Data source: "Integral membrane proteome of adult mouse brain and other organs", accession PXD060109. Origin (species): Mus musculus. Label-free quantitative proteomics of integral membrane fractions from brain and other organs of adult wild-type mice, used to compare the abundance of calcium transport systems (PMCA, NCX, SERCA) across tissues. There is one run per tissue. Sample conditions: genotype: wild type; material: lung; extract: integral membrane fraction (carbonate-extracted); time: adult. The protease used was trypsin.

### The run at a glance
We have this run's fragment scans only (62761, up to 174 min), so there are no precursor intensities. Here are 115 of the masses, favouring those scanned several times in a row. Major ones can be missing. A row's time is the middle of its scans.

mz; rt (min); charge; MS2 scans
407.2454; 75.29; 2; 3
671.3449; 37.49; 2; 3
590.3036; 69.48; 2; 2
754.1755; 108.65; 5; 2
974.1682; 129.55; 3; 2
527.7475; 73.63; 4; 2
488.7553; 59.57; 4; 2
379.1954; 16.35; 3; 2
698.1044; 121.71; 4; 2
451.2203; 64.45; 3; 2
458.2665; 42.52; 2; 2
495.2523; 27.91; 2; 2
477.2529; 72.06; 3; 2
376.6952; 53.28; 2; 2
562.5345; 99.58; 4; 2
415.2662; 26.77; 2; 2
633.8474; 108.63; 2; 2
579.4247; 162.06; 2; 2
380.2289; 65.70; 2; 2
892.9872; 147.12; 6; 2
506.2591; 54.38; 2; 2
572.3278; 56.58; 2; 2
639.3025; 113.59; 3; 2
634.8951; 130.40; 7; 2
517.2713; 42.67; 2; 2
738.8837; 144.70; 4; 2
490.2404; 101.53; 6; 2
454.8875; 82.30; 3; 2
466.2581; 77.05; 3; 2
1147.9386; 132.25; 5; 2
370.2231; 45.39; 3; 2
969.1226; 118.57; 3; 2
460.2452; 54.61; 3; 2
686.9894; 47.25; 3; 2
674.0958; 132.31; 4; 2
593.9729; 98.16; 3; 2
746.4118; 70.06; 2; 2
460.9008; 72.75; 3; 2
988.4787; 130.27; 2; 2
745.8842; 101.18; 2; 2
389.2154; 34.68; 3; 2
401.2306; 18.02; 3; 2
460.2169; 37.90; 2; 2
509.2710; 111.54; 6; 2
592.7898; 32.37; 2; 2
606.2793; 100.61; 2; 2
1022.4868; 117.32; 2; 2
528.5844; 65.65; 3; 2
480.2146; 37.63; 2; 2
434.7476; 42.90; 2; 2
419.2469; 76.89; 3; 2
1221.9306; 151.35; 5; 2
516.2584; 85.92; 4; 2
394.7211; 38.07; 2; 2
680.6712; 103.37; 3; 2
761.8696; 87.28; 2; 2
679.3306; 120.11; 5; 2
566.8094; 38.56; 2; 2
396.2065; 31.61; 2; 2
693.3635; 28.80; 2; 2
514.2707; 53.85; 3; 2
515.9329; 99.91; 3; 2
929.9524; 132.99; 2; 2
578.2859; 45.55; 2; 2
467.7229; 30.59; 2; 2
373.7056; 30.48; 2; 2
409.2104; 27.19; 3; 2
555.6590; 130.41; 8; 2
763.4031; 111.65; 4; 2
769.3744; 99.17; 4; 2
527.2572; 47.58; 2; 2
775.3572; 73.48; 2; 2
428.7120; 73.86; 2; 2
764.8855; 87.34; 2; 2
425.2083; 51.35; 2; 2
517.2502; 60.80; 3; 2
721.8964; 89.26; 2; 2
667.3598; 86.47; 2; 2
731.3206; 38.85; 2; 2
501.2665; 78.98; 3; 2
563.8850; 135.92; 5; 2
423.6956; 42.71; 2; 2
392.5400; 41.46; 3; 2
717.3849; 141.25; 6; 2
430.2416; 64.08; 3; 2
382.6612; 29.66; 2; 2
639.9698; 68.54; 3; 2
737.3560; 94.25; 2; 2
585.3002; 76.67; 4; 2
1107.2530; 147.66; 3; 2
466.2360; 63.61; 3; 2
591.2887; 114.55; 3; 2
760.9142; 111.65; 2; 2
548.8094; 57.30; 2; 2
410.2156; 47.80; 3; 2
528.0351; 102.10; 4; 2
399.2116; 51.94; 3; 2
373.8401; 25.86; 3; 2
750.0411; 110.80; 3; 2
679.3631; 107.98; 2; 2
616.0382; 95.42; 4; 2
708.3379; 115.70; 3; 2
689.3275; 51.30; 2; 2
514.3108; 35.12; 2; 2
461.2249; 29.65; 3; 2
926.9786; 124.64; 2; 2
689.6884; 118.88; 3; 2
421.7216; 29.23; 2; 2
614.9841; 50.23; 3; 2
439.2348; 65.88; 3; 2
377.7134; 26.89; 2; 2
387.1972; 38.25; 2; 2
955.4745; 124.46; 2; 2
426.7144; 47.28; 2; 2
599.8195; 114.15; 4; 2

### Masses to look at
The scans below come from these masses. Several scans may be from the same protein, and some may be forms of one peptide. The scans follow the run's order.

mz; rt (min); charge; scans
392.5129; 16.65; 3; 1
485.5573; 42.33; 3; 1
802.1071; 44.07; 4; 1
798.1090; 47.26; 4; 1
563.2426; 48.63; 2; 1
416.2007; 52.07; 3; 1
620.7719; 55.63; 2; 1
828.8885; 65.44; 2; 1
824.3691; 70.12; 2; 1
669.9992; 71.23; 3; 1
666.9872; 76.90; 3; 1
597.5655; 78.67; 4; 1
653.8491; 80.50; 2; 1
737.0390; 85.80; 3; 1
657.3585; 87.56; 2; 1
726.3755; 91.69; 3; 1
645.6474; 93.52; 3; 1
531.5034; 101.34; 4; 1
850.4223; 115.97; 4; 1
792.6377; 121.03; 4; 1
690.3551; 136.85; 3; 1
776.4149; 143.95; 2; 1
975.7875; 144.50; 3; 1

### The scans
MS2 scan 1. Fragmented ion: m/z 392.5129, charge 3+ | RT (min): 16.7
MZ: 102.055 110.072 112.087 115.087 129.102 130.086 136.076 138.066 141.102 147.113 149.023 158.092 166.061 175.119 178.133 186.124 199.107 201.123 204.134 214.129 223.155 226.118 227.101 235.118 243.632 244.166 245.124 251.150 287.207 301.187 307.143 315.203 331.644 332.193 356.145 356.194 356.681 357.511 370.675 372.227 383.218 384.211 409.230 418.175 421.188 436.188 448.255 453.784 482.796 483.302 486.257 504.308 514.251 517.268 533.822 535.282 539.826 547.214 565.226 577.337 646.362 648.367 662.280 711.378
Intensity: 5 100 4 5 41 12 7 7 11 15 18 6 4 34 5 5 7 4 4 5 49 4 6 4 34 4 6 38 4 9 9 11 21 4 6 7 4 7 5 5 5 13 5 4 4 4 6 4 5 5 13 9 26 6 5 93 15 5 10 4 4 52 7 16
Possible sequences:
1. GRYHPEEC(+57.02)K (0.99)
Source protein: Beta-1,4-galactosyltransferase 4 (B4galt4, Q9JJ04)
Fragment ions: 147.113 (y1), 307.143 (y2), 436.188 (y3), 565.226 (y4), 662.280 (y5), 331.644 (y5++), 214.129 (b2), 514.251 (b4), 370.675 (b6++), 129.102 (y1-H2O), 130.086 (y1-NH3), 418.175 (y3-H2O), 547.214 (y4-H2O), 486.257 (a4), 356.145 (int PEE), 102.055 (imm(E)), 110.072 (imm(H)), 112.087 (imm(R-NH3)), 136.076 (imm(Y))

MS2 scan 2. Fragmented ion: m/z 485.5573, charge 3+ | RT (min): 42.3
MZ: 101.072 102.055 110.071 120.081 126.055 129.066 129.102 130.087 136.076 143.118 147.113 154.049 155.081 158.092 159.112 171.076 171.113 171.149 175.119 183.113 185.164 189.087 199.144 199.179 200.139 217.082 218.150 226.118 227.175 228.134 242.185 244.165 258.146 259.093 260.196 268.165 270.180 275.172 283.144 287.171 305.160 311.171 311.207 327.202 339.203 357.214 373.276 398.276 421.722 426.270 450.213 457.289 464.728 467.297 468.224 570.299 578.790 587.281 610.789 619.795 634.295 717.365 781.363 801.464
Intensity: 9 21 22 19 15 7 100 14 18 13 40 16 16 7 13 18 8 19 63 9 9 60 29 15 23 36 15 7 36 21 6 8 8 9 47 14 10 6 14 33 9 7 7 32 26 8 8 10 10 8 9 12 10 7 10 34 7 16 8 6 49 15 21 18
Possible sequences:
1. SEEEAKFPTM(+15.99)NR (0.90)
Source protein: Protein kinase C delta type (Prkcd, P28867)
Fragment ions: 175.119 (y1), 634.295 (y5), 781.363 (y6), 619.795 (y10++), 217.082 (b2), 158.092 (y1-NH3), 570.299 (y5-CH4SO), 717.365 (y6-CH4SO), 610.789 (y10-H2O++), 189.087 (a2), 102.055 (imm(E)), 120.081 (imm(F))

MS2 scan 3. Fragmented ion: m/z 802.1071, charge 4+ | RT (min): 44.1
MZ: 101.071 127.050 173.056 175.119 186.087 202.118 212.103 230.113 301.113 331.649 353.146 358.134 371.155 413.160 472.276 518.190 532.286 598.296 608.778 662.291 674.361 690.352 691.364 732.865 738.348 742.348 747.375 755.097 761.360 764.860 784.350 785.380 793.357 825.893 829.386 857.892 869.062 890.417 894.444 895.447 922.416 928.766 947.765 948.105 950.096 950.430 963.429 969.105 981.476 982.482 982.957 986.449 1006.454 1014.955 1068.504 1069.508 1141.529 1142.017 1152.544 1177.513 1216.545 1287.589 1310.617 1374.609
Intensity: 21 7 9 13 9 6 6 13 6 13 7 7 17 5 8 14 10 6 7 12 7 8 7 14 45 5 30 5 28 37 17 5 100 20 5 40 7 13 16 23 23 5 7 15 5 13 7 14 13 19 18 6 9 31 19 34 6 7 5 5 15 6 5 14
Possible sequences:
1. GDQGPM(+15.99)GHQGPVGQEGEP(+15.99)GRP(+15.99)GSP(+15.99)GLP(+15.99)GM(+15.99)P(+15.99)GR (0.25)
2. GDQGP(+15.99)MGHQGPVGQEGEP(+15.99)GRP(+15.99)GSP(+15.99)GLP(+15.99)GM(+15.99)P(+15.99)GR (0.10)
3. none of these (0.65)
The doubt is over which residue is modified.
Source protein: Collagen alpha-2(IV) chain (Col4a2, P08122), if the peptide is right
Fragment ions for the first candidate: 175.119 (y1), 662.291 (y6), 331.649 (y6++), 764.860 (y15++), 829.386 (y16++), 857.892 (y17++), 922.416 (y18++), 986.449 (y19++), 1014.955 (y20++), 742.348 (y22+++), 1141.529 (y23++), 761.360 (y23+++), 950.096 (y28+++), 969.105 (y29+++), 173.056 (b2), 301.113 (b3), 358.134 (b4), 1177.513 (b12), 598.296 (y6-CH4SO), 732.865 (y15-CH4SO++), 825.893 (y17-CH4SO++), 890.417 (y18-CH4SO++), 982.957 (y20-CH4SO++), 1006.454 (y20-NH3++), 371.155 (int P(+15.99)GSP(+15.99)), 101.071 (imm(Q)), 950.430 (y28+++ isotope)

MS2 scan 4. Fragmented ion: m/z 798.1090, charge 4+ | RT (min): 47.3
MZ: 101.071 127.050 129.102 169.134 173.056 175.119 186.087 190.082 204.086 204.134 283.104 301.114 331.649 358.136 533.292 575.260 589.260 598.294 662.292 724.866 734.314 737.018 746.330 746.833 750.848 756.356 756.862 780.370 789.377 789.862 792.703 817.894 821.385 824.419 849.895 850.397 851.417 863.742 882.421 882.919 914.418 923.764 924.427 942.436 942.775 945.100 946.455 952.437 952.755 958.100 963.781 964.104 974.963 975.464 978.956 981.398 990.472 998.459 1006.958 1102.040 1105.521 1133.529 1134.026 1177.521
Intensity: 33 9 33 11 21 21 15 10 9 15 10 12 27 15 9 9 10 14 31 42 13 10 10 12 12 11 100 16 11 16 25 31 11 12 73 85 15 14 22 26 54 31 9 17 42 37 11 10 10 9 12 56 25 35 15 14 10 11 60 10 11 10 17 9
Possible sequences:
1. GDQGPM(+15.99)GHQGPVGQEGEP(+15.99)GRPGSP(+15.99)GLP(+15.99)GM(+15.99)P(+15.99)GR (0.20)
2. GDQGP(+15.99)MGHQGPVGQEGEP(+15.99)GRP(+15.99)GSPGLP(+15.99)GM(+15.99)P(+15.99)GR (0.05)
3. GDQGP(+15.99)MGHQGPVGQEGEP(+15.99)GRPGSP(+15.99)GLP(+15.99)GM(+15.99)P(+15.99)GR (0.05)
4. GDQGP(+15.99)MGHQGPVGQEGEPGRP(+15.99)GSP(+15.99)GLP(+15.99)GM(+15.99)P(+15.99)GR (0.05)
5. none of these (0.65)
The doubt is over which residue is modified.
Source protein: Collagen alpha-2(IV) chain (Col4a2, P08122), if the peptide is right
Fragment ions for the first candidate: 175.119 (y1), 662.292 (y6), 331.649 (y6++), 756.862 (y15++), 821.385 (y16++), 849.895 (y17++), 914.418 (y18++), 1006.958 (y20++), 737.018 (y22+++), 1133.529 (y23++), 963.781 (y29+++), 173.056 (b2), 301.114 (b3), 358.136 (b4), 1177.521 (b12), 589.260 (b12++), 598.294 (y6-CH4SO), 724.866 (y15-CH4SO++), 817.894 (y17-CH4SO++), 882.421 (y18-CH4SO++), 974.963 (y20-CH4SO++), 283.104 (b3-H2O), 101.071 (imm(Q)), 850.397 (y17++ isotope), 882.919 (y18-CH4SO++ isotope), 975.464 (y20-CH4SO++ isotope), 1134.026 (y23++ isotope)

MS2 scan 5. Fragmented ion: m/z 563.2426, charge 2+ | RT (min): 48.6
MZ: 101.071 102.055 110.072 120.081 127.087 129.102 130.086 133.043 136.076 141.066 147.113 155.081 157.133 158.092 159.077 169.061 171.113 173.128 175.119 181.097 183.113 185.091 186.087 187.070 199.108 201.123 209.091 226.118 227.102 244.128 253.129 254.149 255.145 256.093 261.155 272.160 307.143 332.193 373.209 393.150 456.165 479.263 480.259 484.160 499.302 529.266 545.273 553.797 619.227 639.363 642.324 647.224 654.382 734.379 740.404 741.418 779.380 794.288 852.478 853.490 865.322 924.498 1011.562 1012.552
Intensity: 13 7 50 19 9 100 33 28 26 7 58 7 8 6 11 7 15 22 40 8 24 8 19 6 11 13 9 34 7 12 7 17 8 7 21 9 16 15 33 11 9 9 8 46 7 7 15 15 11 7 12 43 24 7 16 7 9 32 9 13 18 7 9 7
Possible sequences:
1. (+27.99)-GTC(+57.02)HYFANK (0.90)
Source protein: Collagen alpha-2(IV) chain (Col4a2, P08122)
Fragment ions: 147.113 (y1), 261.155 (y2), 332.193 (y3), 479.263 (y4), 642.324 (y5), 779.380 (y6), 187.070 (b2), 484.160 (b4), 647.224 (b5), 794.288 (b6), 865.322 (b7), 129.102 (y1-H2O), 130.086 (y1-NH3), 244.128 (y2-NH3), 169.061 (b2-H2O), 159.077 (a2), 456.165 (a4), 619.227 (a5), 110.072 (imm(H)), 120.081 (imm(F)), 133.043 (imm(C(cam))), 136.076 (imm(Y))

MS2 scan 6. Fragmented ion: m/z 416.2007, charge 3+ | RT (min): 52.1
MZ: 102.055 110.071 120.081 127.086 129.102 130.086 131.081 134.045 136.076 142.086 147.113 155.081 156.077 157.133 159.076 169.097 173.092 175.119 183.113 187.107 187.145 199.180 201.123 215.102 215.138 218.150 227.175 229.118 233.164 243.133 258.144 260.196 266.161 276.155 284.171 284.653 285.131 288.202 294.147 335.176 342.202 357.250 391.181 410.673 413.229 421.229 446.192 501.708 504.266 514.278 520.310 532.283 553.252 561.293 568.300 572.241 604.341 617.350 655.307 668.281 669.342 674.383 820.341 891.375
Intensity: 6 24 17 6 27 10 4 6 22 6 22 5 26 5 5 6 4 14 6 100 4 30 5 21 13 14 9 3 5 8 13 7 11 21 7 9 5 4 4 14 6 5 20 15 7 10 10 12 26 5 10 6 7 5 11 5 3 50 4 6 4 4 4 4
Possible sequences:
1. LLEAC(+47.98)TFHKH (0.90)
Source protein: Serotransferrin (Tf, Q921I1)
Fragment ions: 156.077 (y1), 284.171 (y2), 421.229 (y3), 568.300 (y4), 284.653 (y4++), 669.342 (y5), 335.176 (y5++), 820.341 (y6), 410.673 (y6++), 891.375 (y7), 446.192 (y7++), 227.175 (b2), 266.161 (y2-H2O), 501.708 (y8-H2O++), 199.180 (a2), 413.229 (int FHK), 514.278 (int TFHK), 102.055 (imm(E)), 110.071 (imm(H)), 120.081 (imm(F))

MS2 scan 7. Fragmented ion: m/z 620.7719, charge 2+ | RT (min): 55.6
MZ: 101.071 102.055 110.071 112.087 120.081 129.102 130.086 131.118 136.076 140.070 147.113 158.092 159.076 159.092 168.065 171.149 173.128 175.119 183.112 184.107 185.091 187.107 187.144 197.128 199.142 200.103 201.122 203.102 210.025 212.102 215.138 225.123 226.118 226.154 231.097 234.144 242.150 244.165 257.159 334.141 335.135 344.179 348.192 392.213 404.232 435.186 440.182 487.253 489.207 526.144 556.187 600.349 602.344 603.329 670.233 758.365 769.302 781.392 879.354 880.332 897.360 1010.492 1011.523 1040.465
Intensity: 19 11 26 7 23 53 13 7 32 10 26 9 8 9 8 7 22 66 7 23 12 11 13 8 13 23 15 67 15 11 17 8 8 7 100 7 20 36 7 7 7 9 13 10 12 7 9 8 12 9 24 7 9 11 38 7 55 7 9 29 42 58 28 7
Possible sequences: unknown

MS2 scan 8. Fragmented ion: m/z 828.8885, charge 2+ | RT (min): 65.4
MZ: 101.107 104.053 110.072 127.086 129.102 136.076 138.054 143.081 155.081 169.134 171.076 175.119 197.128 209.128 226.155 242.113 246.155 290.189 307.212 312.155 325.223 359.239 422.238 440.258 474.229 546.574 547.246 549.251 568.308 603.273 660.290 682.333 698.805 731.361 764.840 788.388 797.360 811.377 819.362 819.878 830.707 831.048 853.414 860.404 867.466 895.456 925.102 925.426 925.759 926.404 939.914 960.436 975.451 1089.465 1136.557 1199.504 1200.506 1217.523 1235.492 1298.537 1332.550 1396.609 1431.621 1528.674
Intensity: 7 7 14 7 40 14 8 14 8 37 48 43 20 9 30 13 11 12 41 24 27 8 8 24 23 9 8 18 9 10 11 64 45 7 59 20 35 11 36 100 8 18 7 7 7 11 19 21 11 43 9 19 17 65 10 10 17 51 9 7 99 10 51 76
Possible sequences:
1. KPVDQYEDC(+57.02)YLAR (0.99)
Source protein: Serotransferrin (Tf, Q921I1)
Fragment ions: 175.119 (y1), 246.155 (y2), 359.239 (y3), 682.333 (y5), 797.360 (y6), 926.404 (y7), 1089.465 (y8), 1217.523 (y9), 1332.550 (y10), 1431.621 (y11), 1528.674 (y12), 764.840 (y12++), 226.155 (b2), 325.223 (b3), 568.308 (b5), 1298.537 (b10), 1199.504 (y9-H2O), 1200.506 (y9-NH3), 209.128 (b2-NH3), 307.212 (b3-H2O), 422.238 (b4-H2O), 101.107 (a1), 819.878 (precursor-H2O++), 169.134 (int PV-CO), 197.128 (int PV), 312.155 (int PVD), 603.273 (int PVDQY), 136.076 (imm(Y))

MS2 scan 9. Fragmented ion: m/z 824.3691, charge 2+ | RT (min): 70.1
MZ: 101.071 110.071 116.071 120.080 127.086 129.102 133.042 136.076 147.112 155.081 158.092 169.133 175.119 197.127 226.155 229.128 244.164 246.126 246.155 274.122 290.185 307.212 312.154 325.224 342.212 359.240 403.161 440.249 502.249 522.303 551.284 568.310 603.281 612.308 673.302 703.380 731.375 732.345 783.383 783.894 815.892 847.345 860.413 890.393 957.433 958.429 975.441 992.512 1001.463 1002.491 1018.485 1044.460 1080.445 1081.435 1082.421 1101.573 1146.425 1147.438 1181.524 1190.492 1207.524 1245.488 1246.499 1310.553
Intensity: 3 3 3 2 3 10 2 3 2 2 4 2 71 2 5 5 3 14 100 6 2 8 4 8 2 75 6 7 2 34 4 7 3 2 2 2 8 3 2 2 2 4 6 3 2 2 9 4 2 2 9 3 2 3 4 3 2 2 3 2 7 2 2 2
Against scan 8, this peptide measures about 9.04 Da lighter. The peaks in common include scan 8's b2, b3, b5, y1, y2 and y3. Shifted by that mass: scan 8's y5 to 673.302.
Possible sequences:
1. KPVDQYEDC(+47.98)YLAR (0.90)
Source protein: Serotransferrin (Tf, Q921I1)
Fragment ions: 175.119 (y1), 246.155 (y2), 359.240 (y3), 522.303 (y4), 673.302 (y5), 226.155 (b2), 325.224 (b3), 440.249 (b4), 568.310 (b5), 731.375 (b6), 860.413 (b7), 975.441 (b8), 158.092 (y1-NH3), 229.128 (y2-NH3), 342.212 (y3-NH3), 307.212 (b3-H2O), 551.284 (b5-NH3), 957.433 (b8-H2O), 703.380 (a6), 169.133 (int PV-CO), 197.127 (int PV), 312.154 (int PVD), 603.281 (int PVDQY), 101.071 (imm(Q)), 136.076 (imm(Y)), 958.429 (b8-H2O isotope)

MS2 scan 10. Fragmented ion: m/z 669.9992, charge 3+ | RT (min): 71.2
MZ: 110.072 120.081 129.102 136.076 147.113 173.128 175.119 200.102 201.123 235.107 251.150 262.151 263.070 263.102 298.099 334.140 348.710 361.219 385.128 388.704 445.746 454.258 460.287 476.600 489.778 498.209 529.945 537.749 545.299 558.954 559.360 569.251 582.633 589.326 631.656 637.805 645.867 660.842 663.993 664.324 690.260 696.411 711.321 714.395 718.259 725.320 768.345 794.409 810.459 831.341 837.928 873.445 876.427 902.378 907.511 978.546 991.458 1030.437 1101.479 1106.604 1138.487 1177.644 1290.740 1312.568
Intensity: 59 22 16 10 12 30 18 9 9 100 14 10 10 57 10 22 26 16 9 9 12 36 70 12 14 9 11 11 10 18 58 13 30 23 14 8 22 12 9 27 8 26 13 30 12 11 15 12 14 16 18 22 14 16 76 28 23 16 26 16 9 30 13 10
Possible sequences:
1. DFASC(+57.02)HLAQAPNHVVVSR (0.99)
Source protein: Serotransferrin (Tf, Q921I1)
Fragment ions: 175.119 (y1), 262.151 (y2), 361.219 (y3), 460.287 (y4), 559.360 (y5), 696.411 (y6), 348.710 (y6++), 810.459 (y7), 907.511 (y8), 454.258 (y8++), 978.546 (y9), 489.778 (y9++), 1106.604 (y10), 1177.644 (y11), 589.326 (y11++), 1290.740 (y12), 645.867 (y12++), 714.395 (y13++), 794.409 (y14++), 837.928 (y15++), 558.954 (y15+++), 873.445 (y16++), 582.633 (y16+++), 631.656 (y17+++), 263.102 (b2), 334.140 (b3), 718.259 (b6), 831.341 (b7), 902.378 (b8), 1030.437 (b9), 1101.479 (b10), 1312.568 (b12), 725.320 (b13++), 445.746 (y8-NH3++), 545.299 (y10-NH3++), 235.107 (a2), 663.993 (precursor-H2O+++), 664.324 (precursor-NH3+++), 200.102 (int AQ), 251.150 (int HL), 298.099 (int C(+57.02)H), 385.128 (int SC(+57.02)H), 498.209 (int SC(+57.02)HL), 110.072 (imm(H)), 120.081 (imm(F))

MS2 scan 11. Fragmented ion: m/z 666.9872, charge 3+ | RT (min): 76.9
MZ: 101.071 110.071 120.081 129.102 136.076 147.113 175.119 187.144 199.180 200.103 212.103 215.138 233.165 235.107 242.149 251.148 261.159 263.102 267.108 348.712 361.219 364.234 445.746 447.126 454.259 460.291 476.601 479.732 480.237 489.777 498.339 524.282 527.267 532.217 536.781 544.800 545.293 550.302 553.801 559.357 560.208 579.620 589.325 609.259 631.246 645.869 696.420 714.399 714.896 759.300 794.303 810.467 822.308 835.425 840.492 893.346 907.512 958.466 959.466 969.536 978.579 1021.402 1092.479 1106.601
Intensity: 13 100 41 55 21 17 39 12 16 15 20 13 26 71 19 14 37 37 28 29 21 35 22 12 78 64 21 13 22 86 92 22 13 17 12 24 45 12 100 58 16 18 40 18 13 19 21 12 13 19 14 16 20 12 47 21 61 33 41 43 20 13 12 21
Against scan 10, this peptide measures about 9.04 Da lighter. Shared peaks include scan 10's y7, y8, y8++, y9++, y10, y11++, y12++ and y13++. Moved by the same mass, divided by the ion's charge: that scan's b7 to 822.308, b8 to 893.346, b9 to 1021.402, y16+++ to 579.620.
Possible sequences:
1. DFASC(+47.98)HLAQAPNHVVVSR (0.85)
2. none of these (0.15)
Source protein: Serotransferrin (Tf, Q921I1)
Fragment ions: 175.119 (y1), 361.219 (y3), 460.291 (y4), 559.357 (y5), 696.420 (y6), 348.712 (y6++), 810.467 (y7), 907.512 (y8), 454.259 (y8++), 489.777 (y9++), 1106.601 (y10), 553.801 (y10++), 589.325 (y11++), 645.869 (y12++), 714.399 (y13++), 579.620 (y16+++), 263.102 (b2), 822.308 (b7), 893.346 (b8), 1021.402 (b9), 445.746 (y8-NH3++), 544.800 (y10-H2O++), 545.293 (y10-NH3++), 235.107 (a2), 200.103 (int AQ), 212.103 (int PN), 251.148 (int HL), 447.126 (int ASC(+47.98)H), 101.071 (imm(Q)), 110.071 (imm(H)), 120.081 (imm(F)), 714.896 (y13++ isotope)

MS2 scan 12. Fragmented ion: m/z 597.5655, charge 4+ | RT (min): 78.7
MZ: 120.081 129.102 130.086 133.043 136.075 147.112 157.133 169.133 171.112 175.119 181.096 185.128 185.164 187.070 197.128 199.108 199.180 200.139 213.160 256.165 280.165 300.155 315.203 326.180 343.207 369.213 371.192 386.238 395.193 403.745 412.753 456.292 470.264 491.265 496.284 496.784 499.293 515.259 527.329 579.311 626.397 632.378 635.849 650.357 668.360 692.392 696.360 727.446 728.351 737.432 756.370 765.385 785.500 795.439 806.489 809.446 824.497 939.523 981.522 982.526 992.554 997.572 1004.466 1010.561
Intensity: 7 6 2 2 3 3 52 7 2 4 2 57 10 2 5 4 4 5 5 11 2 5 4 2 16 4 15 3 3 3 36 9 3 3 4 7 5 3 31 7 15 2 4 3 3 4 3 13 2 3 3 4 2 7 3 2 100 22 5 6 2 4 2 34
Possible sequences:
1. NLKQEDFELLC(+57.02)PDGTRKPVK (0.90)
Source protein: Serotransferrin (Tf, Q921I1)
Fragment ions: 147.112 (y1), 785.500 (y7), 997.572 (y9), 499.293 (y9++), 579.311 (y10++), 635.849 (y11++), 692.392 (y12++), 728.351 (b6), 1004.466 (b8), 129.102 (y1-H2O), 130.086 (y1-NH3), 200.139 (a2), 120.081 (imm(F)), 133.043 (imm(C(cam)))
Further peaks fit a co-eluting peptide: ALADPTVALPAR/2 at m/z 597.85, with 175.119 (y1), 185.128 (b2), 256.165 (b3), 343.207 (y3), 371.192 (b4), 456.292 (y4), 527.329 (y5), 626.397 (y6), 668.360 (b7), 727.446 (y7), 824.497 (y8), 939.523 (y9), 1010.561 (y10)

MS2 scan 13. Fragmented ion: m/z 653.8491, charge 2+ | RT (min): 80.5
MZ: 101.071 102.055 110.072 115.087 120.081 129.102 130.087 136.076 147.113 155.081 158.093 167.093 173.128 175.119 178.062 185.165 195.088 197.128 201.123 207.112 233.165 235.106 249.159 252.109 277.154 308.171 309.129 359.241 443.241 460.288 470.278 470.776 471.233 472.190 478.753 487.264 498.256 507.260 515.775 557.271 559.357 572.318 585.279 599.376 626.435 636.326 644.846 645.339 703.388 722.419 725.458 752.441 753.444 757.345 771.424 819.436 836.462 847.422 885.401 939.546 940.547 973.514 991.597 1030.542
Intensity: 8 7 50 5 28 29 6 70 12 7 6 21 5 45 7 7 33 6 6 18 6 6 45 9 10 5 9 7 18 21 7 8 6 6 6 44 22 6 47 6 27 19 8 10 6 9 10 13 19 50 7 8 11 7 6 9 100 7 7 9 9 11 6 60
Possible sequences:
1. YLGHNYVTAIR (0.99)
Source protein: Serotransferrin (Tf, Q921I1)
Fragment ions: 175.119 (y1), 359.241 (y3), 460.288 (y4), 559.357 (y5), 722.419 (y6), 836.462 (y7), 973.514 (y8), 487.264 (y8++), 1030.542 (y9), 515.775 (y9++), 572.318 (y10++), 277.154 (b2), 471.233 (b4), 585.279 (b5), 158.093 (y1-NH3), 819.436 (y7-NH3), 478.753 (y8-NH3++), 507.260 (y9-NH3++), 249.159 (a2), 443.241 (a4), 644.846 (precursor-H2O++), 645.339 (precursor-NH3++), 167.093 (int GH-CO), 173.128 (int VT-CO), 195.088 (int GH), 201.123 (int VT), 252.109 (int HN), 308.171 (int LGH), 309.129 (int GHN), 110.072 (imm(H)), 136.076 (imm(Y))

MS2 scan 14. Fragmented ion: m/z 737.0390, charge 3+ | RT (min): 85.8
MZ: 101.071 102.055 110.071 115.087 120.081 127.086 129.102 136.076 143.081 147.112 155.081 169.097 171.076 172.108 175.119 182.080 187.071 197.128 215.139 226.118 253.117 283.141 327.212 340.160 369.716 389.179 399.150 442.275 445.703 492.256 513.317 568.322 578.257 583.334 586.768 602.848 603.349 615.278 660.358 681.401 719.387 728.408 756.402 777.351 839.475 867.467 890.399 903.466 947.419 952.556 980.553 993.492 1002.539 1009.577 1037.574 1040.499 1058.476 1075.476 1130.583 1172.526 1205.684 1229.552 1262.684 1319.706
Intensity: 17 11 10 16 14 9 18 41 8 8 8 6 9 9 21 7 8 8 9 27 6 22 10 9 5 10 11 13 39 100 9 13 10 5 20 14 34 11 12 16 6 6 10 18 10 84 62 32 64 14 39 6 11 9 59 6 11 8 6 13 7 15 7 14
Possible sequences:
1. RGLP(+15.99)GALGEIGPQGP(+15.99)P(+15.99)GDP(+15.99)GFR (0.70)
2. none of these (0.30)
Source protein: Collagen alpha-2(IV) chain (Col4a2, P08122), if the peptide is right
Fragment ions: 175.119 (y1), 492.256 (y4), 777.351 (y7), 389.179 (y7++), 890.399 (y8), 445.703 (y8++), 947.419 (y9), 1075.476 (y10), 1172.526 (y11), 586.768 (y11++), 1229.552 (y12), 615.278 (y12++), 327.212 (b3), 568.322 (b6), 681.401 (b7), 369.716 (b8++), 867.467 (b9), 980.553 (b10), 1037.574 (b11), 1262.684 (b13), 1319.706 (b14), 660.358 (b14++), 578.257 (y11-NH3++), 839.475 (a9), 952.556 (a10), 1009.577 (a11), 127.086 (int GP-CO), 143.081 (int P(+15.99)G-CO), 155.081 (int GP), 171.076 (int P(+15.99)G), 187.071 (int GE), 226.118 (int PQ), 283.141 (int GPQ), 340.160 (int GPQG), 399.150 (int P(+15.99)P(+15.99)GD), 101.071 (imm(Q)), 102.055 (imm(E)), 120.081 (imm(F))

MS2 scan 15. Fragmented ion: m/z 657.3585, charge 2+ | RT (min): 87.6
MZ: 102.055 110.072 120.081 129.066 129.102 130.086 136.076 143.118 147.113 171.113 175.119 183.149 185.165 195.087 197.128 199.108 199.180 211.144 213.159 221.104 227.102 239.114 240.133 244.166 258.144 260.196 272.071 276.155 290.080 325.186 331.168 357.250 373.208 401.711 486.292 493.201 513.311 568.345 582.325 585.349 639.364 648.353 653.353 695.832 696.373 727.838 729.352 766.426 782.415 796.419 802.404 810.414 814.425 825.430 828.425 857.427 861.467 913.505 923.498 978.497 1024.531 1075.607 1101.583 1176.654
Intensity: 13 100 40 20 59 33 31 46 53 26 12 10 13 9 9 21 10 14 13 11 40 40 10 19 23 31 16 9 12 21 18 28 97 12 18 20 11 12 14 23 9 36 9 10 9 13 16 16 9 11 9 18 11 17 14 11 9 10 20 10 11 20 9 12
Possible sequences:
1. HTTIFEVLPEK (0.99)
Source protein: Serotransferrin (Tf, Q921I1)
Fragment ions: 147.113 (y1), 276.155 (y2), 373.208 (y3), 486.292 (y4), 861.467 (y7), 1075.607 (y9), 1176.654 (y10), 239.114 (b2), 729.352 (b6), 828.425 (b7), 129.102 (y1-H2O), 130.086 (y1-NH3), 258.144 (y2-H2O), 221.104 (b2-H2O), 810.414 (b7-H2O), 923.498 (b8-H2O), 648.353 (precursor-H2O++), 183.149 (int LP-CO), 185.165 (int VL-CO), 199.108 (int PE-CO), 211.144 (int LP), 213.159 (int VL), 227.102 (int PE), 102.055 (imm(E)), 110.072 (imm(H)), 120.081 (imm(F))

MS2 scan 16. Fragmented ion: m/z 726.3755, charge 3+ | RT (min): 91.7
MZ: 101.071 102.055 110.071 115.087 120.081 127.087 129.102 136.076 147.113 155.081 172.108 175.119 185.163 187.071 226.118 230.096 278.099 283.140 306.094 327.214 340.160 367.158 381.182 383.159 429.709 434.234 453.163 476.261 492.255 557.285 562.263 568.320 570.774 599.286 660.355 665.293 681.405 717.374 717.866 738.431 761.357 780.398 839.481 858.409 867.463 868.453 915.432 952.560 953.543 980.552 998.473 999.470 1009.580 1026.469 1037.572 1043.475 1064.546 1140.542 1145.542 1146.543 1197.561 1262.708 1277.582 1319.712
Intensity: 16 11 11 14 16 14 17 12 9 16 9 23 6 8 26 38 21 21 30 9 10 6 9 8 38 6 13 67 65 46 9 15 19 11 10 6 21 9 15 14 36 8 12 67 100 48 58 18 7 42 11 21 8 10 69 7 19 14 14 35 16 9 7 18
Possible sequences:
1. RGLP(+15.99)GALGEIGPQGPP(+15.99)GDPGFR (0.35)
2. RGLP(+15.99)GALGEIGPQGPPGDP(+15.99)GFR (0.35)
3. none of these (0.30)
The doubt is over which residue is modified.
Source protein: Collagen alpha-2(IV) chain (Col4a2, P08122), if the peptide is right
Fragment ions for the first candidate: 175.119 (y1), 476.261 (y4), 761.357 (y7), 381.182 (y7++), 858.409 (y8), 429.709 (y8++), 915.432 (y9), 1140.542 (y11), 570.774 (y11++), 1197.561 (y12), 599.286 (y12++), 327.214 (b3), 568.320 (b6), 681.405 (b7), 738.431 (b8), 867.463 (b9), 434.234 (b9++), 980.552 (b10), 1037.572 (b11), 1319.712 (b14), 660.355 (b14++), 1026.469 (y10-NH3), 562.263 (y11-NH3++), 952.560 (a10), 1009.580 (a11), 127.087 (int GP-CO), 155.081 (int GP), 187.071 (int GE), 226.118 (int PQ), 283.140 (int GPQ), 340.160 (int GPQG), 383.159 (int PP(+15.99)GD), 101.071 (imm(Q)), 102.055 (imm(E)), 120.081 (imm(F))

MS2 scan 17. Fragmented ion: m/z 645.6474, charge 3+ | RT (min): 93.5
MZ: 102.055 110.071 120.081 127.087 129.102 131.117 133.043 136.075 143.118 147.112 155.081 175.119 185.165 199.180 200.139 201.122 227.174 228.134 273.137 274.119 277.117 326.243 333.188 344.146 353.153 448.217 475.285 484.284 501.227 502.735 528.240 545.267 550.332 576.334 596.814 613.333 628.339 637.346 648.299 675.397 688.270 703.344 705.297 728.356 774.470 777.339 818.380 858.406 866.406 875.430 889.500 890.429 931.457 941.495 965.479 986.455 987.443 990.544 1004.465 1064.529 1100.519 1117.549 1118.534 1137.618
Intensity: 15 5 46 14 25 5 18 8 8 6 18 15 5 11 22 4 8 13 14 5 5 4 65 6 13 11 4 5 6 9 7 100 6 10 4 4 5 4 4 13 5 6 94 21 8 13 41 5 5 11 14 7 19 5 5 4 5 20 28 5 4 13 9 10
Against scan 12, the neutral mass is about 452.31 Da lighter. The peaks in common include scan 12's b6 and b8. Moved by the same mass, divided by the ion's charge: scan 12's y7 to 333.188 (y3 here), y9 to 545.267 (y5 here), y9++ to 273.137 (y5++ here), y10++ to 353.153 (y6++ here).
Possible sequences:
1. NLKQEDFELLC(+57.02)PDGTR (0.99)
Source protein: Serotransferrin (Tf, Q921I1)
Fragment ions: 175.119 (y1), 333.188 (y3), 448.217 (y4), 545.267 (y5), 273.137 (y5++), 705.297 (y6), 353.153 (y6++), 818.380 (y7), 931.457 (y8), 228.134 (b2), 484.284 (b4), 613.333 (b5), 728.356 (b6), 875.430 (b7), 1004.465 (b8), 502.735 (b8++), 1117.549 (b9), 528.240 (y5-NH3), 688.270 (y6-NH3), 344.146 (y6-H2O++), 986.455 (b8-H2O), 987.443 (b8-NH3), 1100.519 (b9-NH3), 200.139 (a2), 199.180 (int LL-CO), 227.174 (int LL), 274.119 (int LC(+57.02)), 277.117 (int FE), 501.227 (int KQED), 102.055 (imm(E)), 120.081 (imm(F)), 133.043 (imm(C(cam)))
Further peaks fit a co-eluting peptide: GPFTDVVTTNLK/2 at m/z 646.35, with 147.112 (y1), 155.081 (b2), 475.285 (y4), 576.334 (y5), 675.397 (y6), 774.470 (y7), 889.500 (y8), 990.544 (y9), 1137.618 (y10)

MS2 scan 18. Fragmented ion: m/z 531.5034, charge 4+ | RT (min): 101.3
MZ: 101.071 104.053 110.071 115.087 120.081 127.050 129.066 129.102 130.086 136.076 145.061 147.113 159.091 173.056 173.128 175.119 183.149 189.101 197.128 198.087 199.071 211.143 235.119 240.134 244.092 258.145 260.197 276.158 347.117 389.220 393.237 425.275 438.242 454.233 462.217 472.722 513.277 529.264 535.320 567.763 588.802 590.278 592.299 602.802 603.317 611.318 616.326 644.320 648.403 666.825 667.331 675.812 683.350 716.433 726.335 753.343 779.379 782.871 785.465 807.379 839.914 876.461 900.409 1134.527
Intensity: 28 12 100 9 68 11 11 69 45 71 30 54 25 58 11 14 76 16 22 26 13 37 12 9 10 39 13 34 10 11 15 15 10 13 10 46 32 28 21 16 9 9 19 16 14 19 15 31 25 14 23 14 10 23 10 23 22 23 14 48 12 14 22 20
Possible sequences: no reliable match
Seems to contain ions of: RLENMYHLFQLK/3 at m/z 531.29, with 147.113 (y1), 260.197 (y2), 513.277 (b4), 535.320 (y4), 644.320 (b5), 648.403 (y5), 785.465 (y6), 807.379 (b6)

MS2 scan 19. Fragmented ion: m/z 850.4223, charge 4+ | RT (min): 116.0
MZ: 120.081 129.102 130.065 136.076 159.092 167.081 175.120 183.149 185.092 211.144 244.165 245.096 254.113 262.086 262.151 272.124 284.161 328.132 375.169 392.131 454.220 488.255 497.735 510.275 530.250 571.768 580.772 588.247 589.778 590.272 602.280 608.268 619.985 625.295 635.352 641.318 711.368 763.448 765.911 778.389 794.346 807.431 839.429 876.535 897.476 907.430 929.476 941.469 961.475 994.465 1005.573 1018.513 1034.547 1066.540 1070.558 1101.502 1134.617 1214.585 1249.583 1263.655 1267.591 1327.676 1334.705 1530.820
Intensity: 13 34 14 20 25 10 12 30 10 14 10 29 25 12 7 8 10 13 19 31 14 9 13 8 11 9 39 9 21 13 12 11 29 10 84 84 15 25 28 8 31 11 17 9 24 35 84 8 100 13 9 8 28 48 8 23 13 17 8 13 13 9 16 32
Possible sequences:
1. NDKSYWLSTTAPLPM(+15.99)M(+15.99)PVAEEEIKPYISR (0.99)
Source protein: Collagen alpha-2(IV) chain (Col4a2, P08122)
Fragment ions: 175.120 (y1), 262.151 (y2), 635.352 (y5), 763.448 (y6), 876.535 (y7), 1005.573 (y8), 1134.617 (y9), 1263.655 (y10), 1334.705 (y11), 1530.820 (y13), 765.911 (y13++), 839.429 (y14++), 961.475 (y16++), 641.318 (y16+++), 1066.540 (y18++), 711.368 (y18+++), 608.268 (b5), 794.346 (b6), 907.430 (b7), 454.220 (b7++), 994.465 (b8), 497.735 (b8++), 1267.591 (b11), 807.431 (y14-CH4SO++), 929.476 (y16-CH4SO++), 1034.547 (y18-CH4SO++), 589.778 (b10-H2O++), 590.272 (b10-NH3++), 1249.583 (b11-H2O), 625.295 (b11-H2O++), 183.149 (int PL-CO), 211.144 (int PL), 245.096 (int PM(+15.99)), 392.131 (int PM(+15.99)M(+15.99)), 136.076 (imm(Y)), 159.092 (imm(W))

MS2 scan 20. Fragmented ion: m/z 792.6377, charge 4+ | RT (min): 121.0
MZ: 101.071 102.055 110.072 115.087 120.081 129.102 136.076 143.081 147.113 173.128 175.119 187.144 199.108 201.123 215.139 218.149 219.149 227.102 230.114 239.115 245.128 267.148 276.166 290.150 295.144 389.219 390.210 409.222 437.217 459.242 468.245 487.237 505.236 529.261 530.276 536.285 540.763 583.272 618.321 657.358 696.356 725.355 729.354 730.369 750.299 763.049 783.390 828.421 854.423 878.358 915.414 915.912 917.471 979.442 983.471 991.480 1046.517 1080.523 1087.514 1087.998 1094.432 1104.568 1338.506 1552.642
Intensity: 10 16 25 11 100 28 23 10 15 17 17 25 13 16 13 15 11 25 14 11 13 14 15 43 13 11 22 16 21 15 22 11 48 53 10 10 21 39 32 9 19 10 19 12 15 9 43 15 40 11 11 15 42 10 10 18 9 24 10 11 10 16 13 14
Possible sequences: unknown

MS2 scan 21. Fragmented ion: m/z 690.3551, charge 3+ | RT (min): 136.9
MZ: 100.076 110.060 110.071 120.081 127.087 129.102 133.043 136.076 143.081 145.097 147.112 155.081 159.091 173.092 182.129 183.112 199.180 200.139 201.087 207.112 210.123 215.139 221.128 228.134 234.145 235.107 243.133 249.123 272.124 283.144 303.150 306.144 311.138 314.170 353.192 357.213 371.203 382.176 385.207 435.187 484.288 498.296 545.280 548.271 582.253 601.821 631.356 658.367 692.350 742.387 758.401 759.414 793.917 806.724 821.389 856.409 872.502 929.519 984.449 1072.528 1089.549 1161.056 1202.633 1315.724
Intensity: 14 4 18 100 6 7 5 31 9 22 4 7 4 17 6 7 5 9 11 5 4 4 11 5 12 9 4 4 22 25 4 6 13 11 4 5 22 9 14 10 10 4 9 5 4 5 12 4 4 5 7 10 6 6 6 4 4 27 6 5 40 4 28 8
Possible sequences:
1. ATFYAAEIIC(+57.02)GLQFLHSK (0.99)
Source protein: Protein kinase C delta type (Prkcd, P28867)
Fragment ions: 147.112 (y1), 234.145 (y2), 371.203 (y3), 484.288 (y4), 631.356 (y5), 759.414 (y6), 872.502 (y7), 929.519 (y8), 1089.549 (y9), 545.280 (y9++), 1202.633 (y10), 601.821 (y10++), 1315.724 (y11), 658.367 (y11++), 758.401 (y13++), 793.917 (y14++), 173.092 (b2), 129.102 (y1-H2O), 353.192 (y3-H2O), 742.387 (y6-NH3), 1072.528 (y9-NH3), 155.081 (b2-H2O), 145.097 (a2), 143.081 (int AA), 201.087 (int AE), 207.112 (int YA-CO), 215.139 (int EI-CO), 221.128 (int TF-CO), 235.107 (int YA), 243.133 (int EI), 249.123 (int TF), 272.124 (int AAE), 283.144 (int FY-CO), 306.144 (int YAA), 311.138 (int FY), 314.170 (int AEI), 382.176 (int FYA), 385.207 (int AAEI), 435.187 (int YAAE), 110.071 (imm(H)), 120.081 (imm(F)), 133.043 (imm(C(cam))), 136.076 (imm(Y))

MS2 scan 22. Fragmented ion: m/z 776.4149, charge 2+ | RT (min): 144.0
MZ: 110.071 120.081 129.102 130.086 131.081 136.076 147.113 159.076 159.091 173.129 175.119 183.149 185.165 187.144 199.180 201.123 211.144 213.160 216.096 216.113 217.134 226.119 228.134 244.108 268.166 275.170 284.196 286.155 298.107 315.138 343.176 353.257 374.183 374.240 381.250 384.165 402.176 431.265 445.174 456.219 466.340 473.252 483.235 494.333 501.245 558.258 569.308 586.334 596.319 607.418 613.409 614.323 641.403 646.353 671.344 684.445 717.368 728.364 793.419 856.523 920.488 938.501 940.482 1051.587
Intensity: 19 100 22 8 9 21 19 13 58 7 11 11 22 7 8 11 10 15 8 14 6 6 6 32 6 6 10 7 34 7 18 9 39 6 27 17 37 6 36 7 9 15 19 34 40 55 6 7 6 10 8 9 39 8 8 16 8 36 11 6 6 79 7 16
Possible sequences:
1. SAGWVIPIGLLFC(+47.98)K (0.90)
Source protein: Serotransferrin (Tf, Q921I1)
Fragment ions: 147.113 (y1), 298.107 (y2), 445.174 (y3), 558.258 (y4), 671.344 (y5), 728.364 (y6), 938.501 (y8), 1051.587 (y9), 159.076 (b2), 216.096 (b3), 402.176 (b4), 501.245 (b5), 614.323 (b6), 129.102 (y1-H2O), 130.086 (y1-NH3), 384.165 (b4-H2O), 483.235 (b5-H2O), 596.319 (b6-H2O), 131.081 (a2), 374.183 (a4), 473.252 (a5), 586.334 (a6), 183.149 (int IP-CO), 185.165 (int VI-CO), 211.144 (int IP), 213.160 (int VI), 216.113 (int GW-CO), 244.108 (int GW), 268.166 (int PIG), 284.196 (int IGL), 286.155 (int WV), 343.176 (int GWV), 381.250 (int IPIG), 431.265 (int GLLF), 494.333 (int PIGLL), 641.403 (int PIGLLF), 120.081 (imm(F)), 159.091 (imm(W))

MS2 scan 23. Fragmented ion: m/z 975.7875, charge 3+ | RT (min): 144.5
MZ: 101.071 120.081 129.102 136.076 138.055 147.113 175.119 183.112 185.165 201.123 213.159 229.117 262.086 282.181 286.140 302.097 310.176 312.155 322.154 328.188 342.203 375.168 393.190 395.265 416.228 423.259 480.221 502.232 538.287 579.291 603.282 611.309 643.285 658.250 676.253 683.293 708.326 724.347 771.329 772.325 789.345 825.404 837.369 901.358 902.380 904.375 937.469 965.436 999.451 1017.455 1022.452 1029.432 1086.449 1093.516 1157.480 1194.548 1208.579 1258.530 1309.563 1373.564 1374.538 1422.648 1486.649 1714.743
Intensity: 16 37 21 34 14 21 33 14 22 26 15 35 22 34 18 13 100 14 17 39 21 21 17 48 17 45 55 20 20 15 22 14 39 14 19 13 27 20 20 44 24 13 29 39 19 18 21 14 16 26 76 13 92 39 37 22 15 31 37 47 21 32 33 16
Possible sequences:
1. (-17.03)-QVVIDGETC(+57.02)LLDILDTAGQEEYSAM(+15.99)R (0.99)
Source protein: GTPase HRas (Hras, Q61411) (or a close relative)
Fragment ions: 175.119 (y1), 322.154 (y2), 393.190 (y3), 480.221 (y4), 643.285 (y5), 772.325 (y6), 901.358 (y7), 1029.432 (y8), 1086.449 (y9), 1157.480 (y10), 1258.530 (y11), 1373.564 (y12), 1486.649 (y13), 1714.743 (y15), 1194.548 (y21++), 310.176 (b3), 423.259 (b4), 538.287 (b5), 724.347 (b7), 825.404 (b8), 579.291 (y5-CH4SO), 708.326 (y6-CH4SO), 837.369 (y7-CH4SO), 965.436 (y8-CH4SO), 1022.452 (y9-CH4SO), 1309.563 (y12-CH4SO), 1422.648 (y13-CH4SO), 183.112 (a2), 282.181 (a3), 395.265 (a4), 185.165 (int VI-CO), 201.123 (int ID-CO), 213.159 (int VI), 229.117 (int ID), 262.086 (int TC(+57.02)), 286.140 (int IDG), 302.097 (int DGE), 328.188 (int VID), 342.203 (int LLD), 375.168 (int TC(+57.02)L), 502.232 (int C(+57.02)LLD), 101.071 (imm(Q)), 136.076 (imm(Y))

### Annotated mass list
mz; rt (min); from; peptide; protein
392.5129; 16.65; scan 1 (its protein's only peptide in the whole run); GRYHPEEC(+57.02)K; B4galt4 (rests on one peptide)
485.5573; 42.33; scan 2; SEEEAKFPTM(+15.99)NR; Prkcd
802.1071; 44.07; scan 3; GDQGPM(+15.99)GHQGPVGQEGEP(+15.99)GRP(+15.99)GSP(+15.99)GLP(+15.99)GM(+15.99)P(+15.99)GR (only a guess); Col4a2, if the peptide is right
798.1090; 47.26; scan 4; GDQGPM(+15.99)GHQGPVGQEGEP(+15.99)GRPGSP(+15.99)GLP(+15.99)GM(+15.99)P(+15.99)GR (only a guess); Col4a2, if the peptide is right
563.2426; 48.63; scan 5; (+27.99)-GTC(+57.02)HYFANK; Col4a2
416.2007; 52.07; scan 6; LLEAC(+47.98)TFHKH; Tf
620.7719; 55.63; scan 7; unknown; -
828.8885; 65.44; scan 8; KPVDQYEDC(+57.02)YLAR; Tf
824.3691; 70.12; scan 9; KPVDQYEDC(+47.98)YLAR; Tf
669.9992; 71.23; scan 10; DFASC(+57.02)HLAQAPNHVVVSR; Tf
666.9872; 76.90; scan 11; DFASC(+47.98)HLAQAPNHVVVSR; Tf
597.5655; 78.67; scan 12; NLKQEDFELLC(+57.02)PDGTRKPVK; Tf
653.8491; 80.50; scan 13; YLGHNYVTAIR; Tf
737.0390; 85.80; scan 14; RGLP(+15.99)GALGEIGPQGP(+15.99)P(+15.99)GDP(+15.99)GFR (uncertain); Col4a2, if the peptide is right
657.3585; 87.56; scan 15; HTTIFEVLPEK; Tf
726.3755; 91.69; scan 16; RGLP(+15.99)GALGEIGPQGPP(+15.99)GDPGFR (only a guess); Col4a2, if the peptide is right
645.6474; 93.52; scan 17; NLKQEDFELLC(+57.02)PDGTR; Tf
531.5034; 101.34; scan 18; unknown; -
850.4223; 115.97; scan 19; NDKSYWLSTTAPLPM(+15.99)M(+15.99)PVAEEEIKPYISR; Col4a2
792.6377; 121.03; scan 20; unknown; -
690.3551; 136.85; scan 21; ATFYAAEIIC(+57.02)GLQFLHSK; Prkcd
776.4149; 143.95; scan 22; SAGWVIPIGLLFC(+47.98)K; Tf
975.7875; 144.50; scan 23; (-17.03)-QVVIDGETC(+57.02)LLDILDTAGQEEYSAM(+15.99)R; Hras (or a close relative)

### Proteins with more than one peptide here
- Scans 2 and 21: 2 peptides of Protein kinase C delta type (Prkcd, P28867). These scans cover residues 133-144 and 448-465 of its 674 residues.
- Scans 5 and 19: 2 peptides of Collagen alpha-2(IV) chain (Col4a2, P08122). These scans cover residues 1556-1584 and 1658-1666 of its 1707 residues. Scans 3, 4, 14 and 16 may belong here too.
- Scans 6, 8, 9, 10, 11, 12, 13, 15, 17 and 22: 8 peptides of Serotransferrin (Tf, Q921I1). These scans cover residues 144-157, 226-236, 252-264, 333-343, 573-610 and 688-697 of its 697 residues.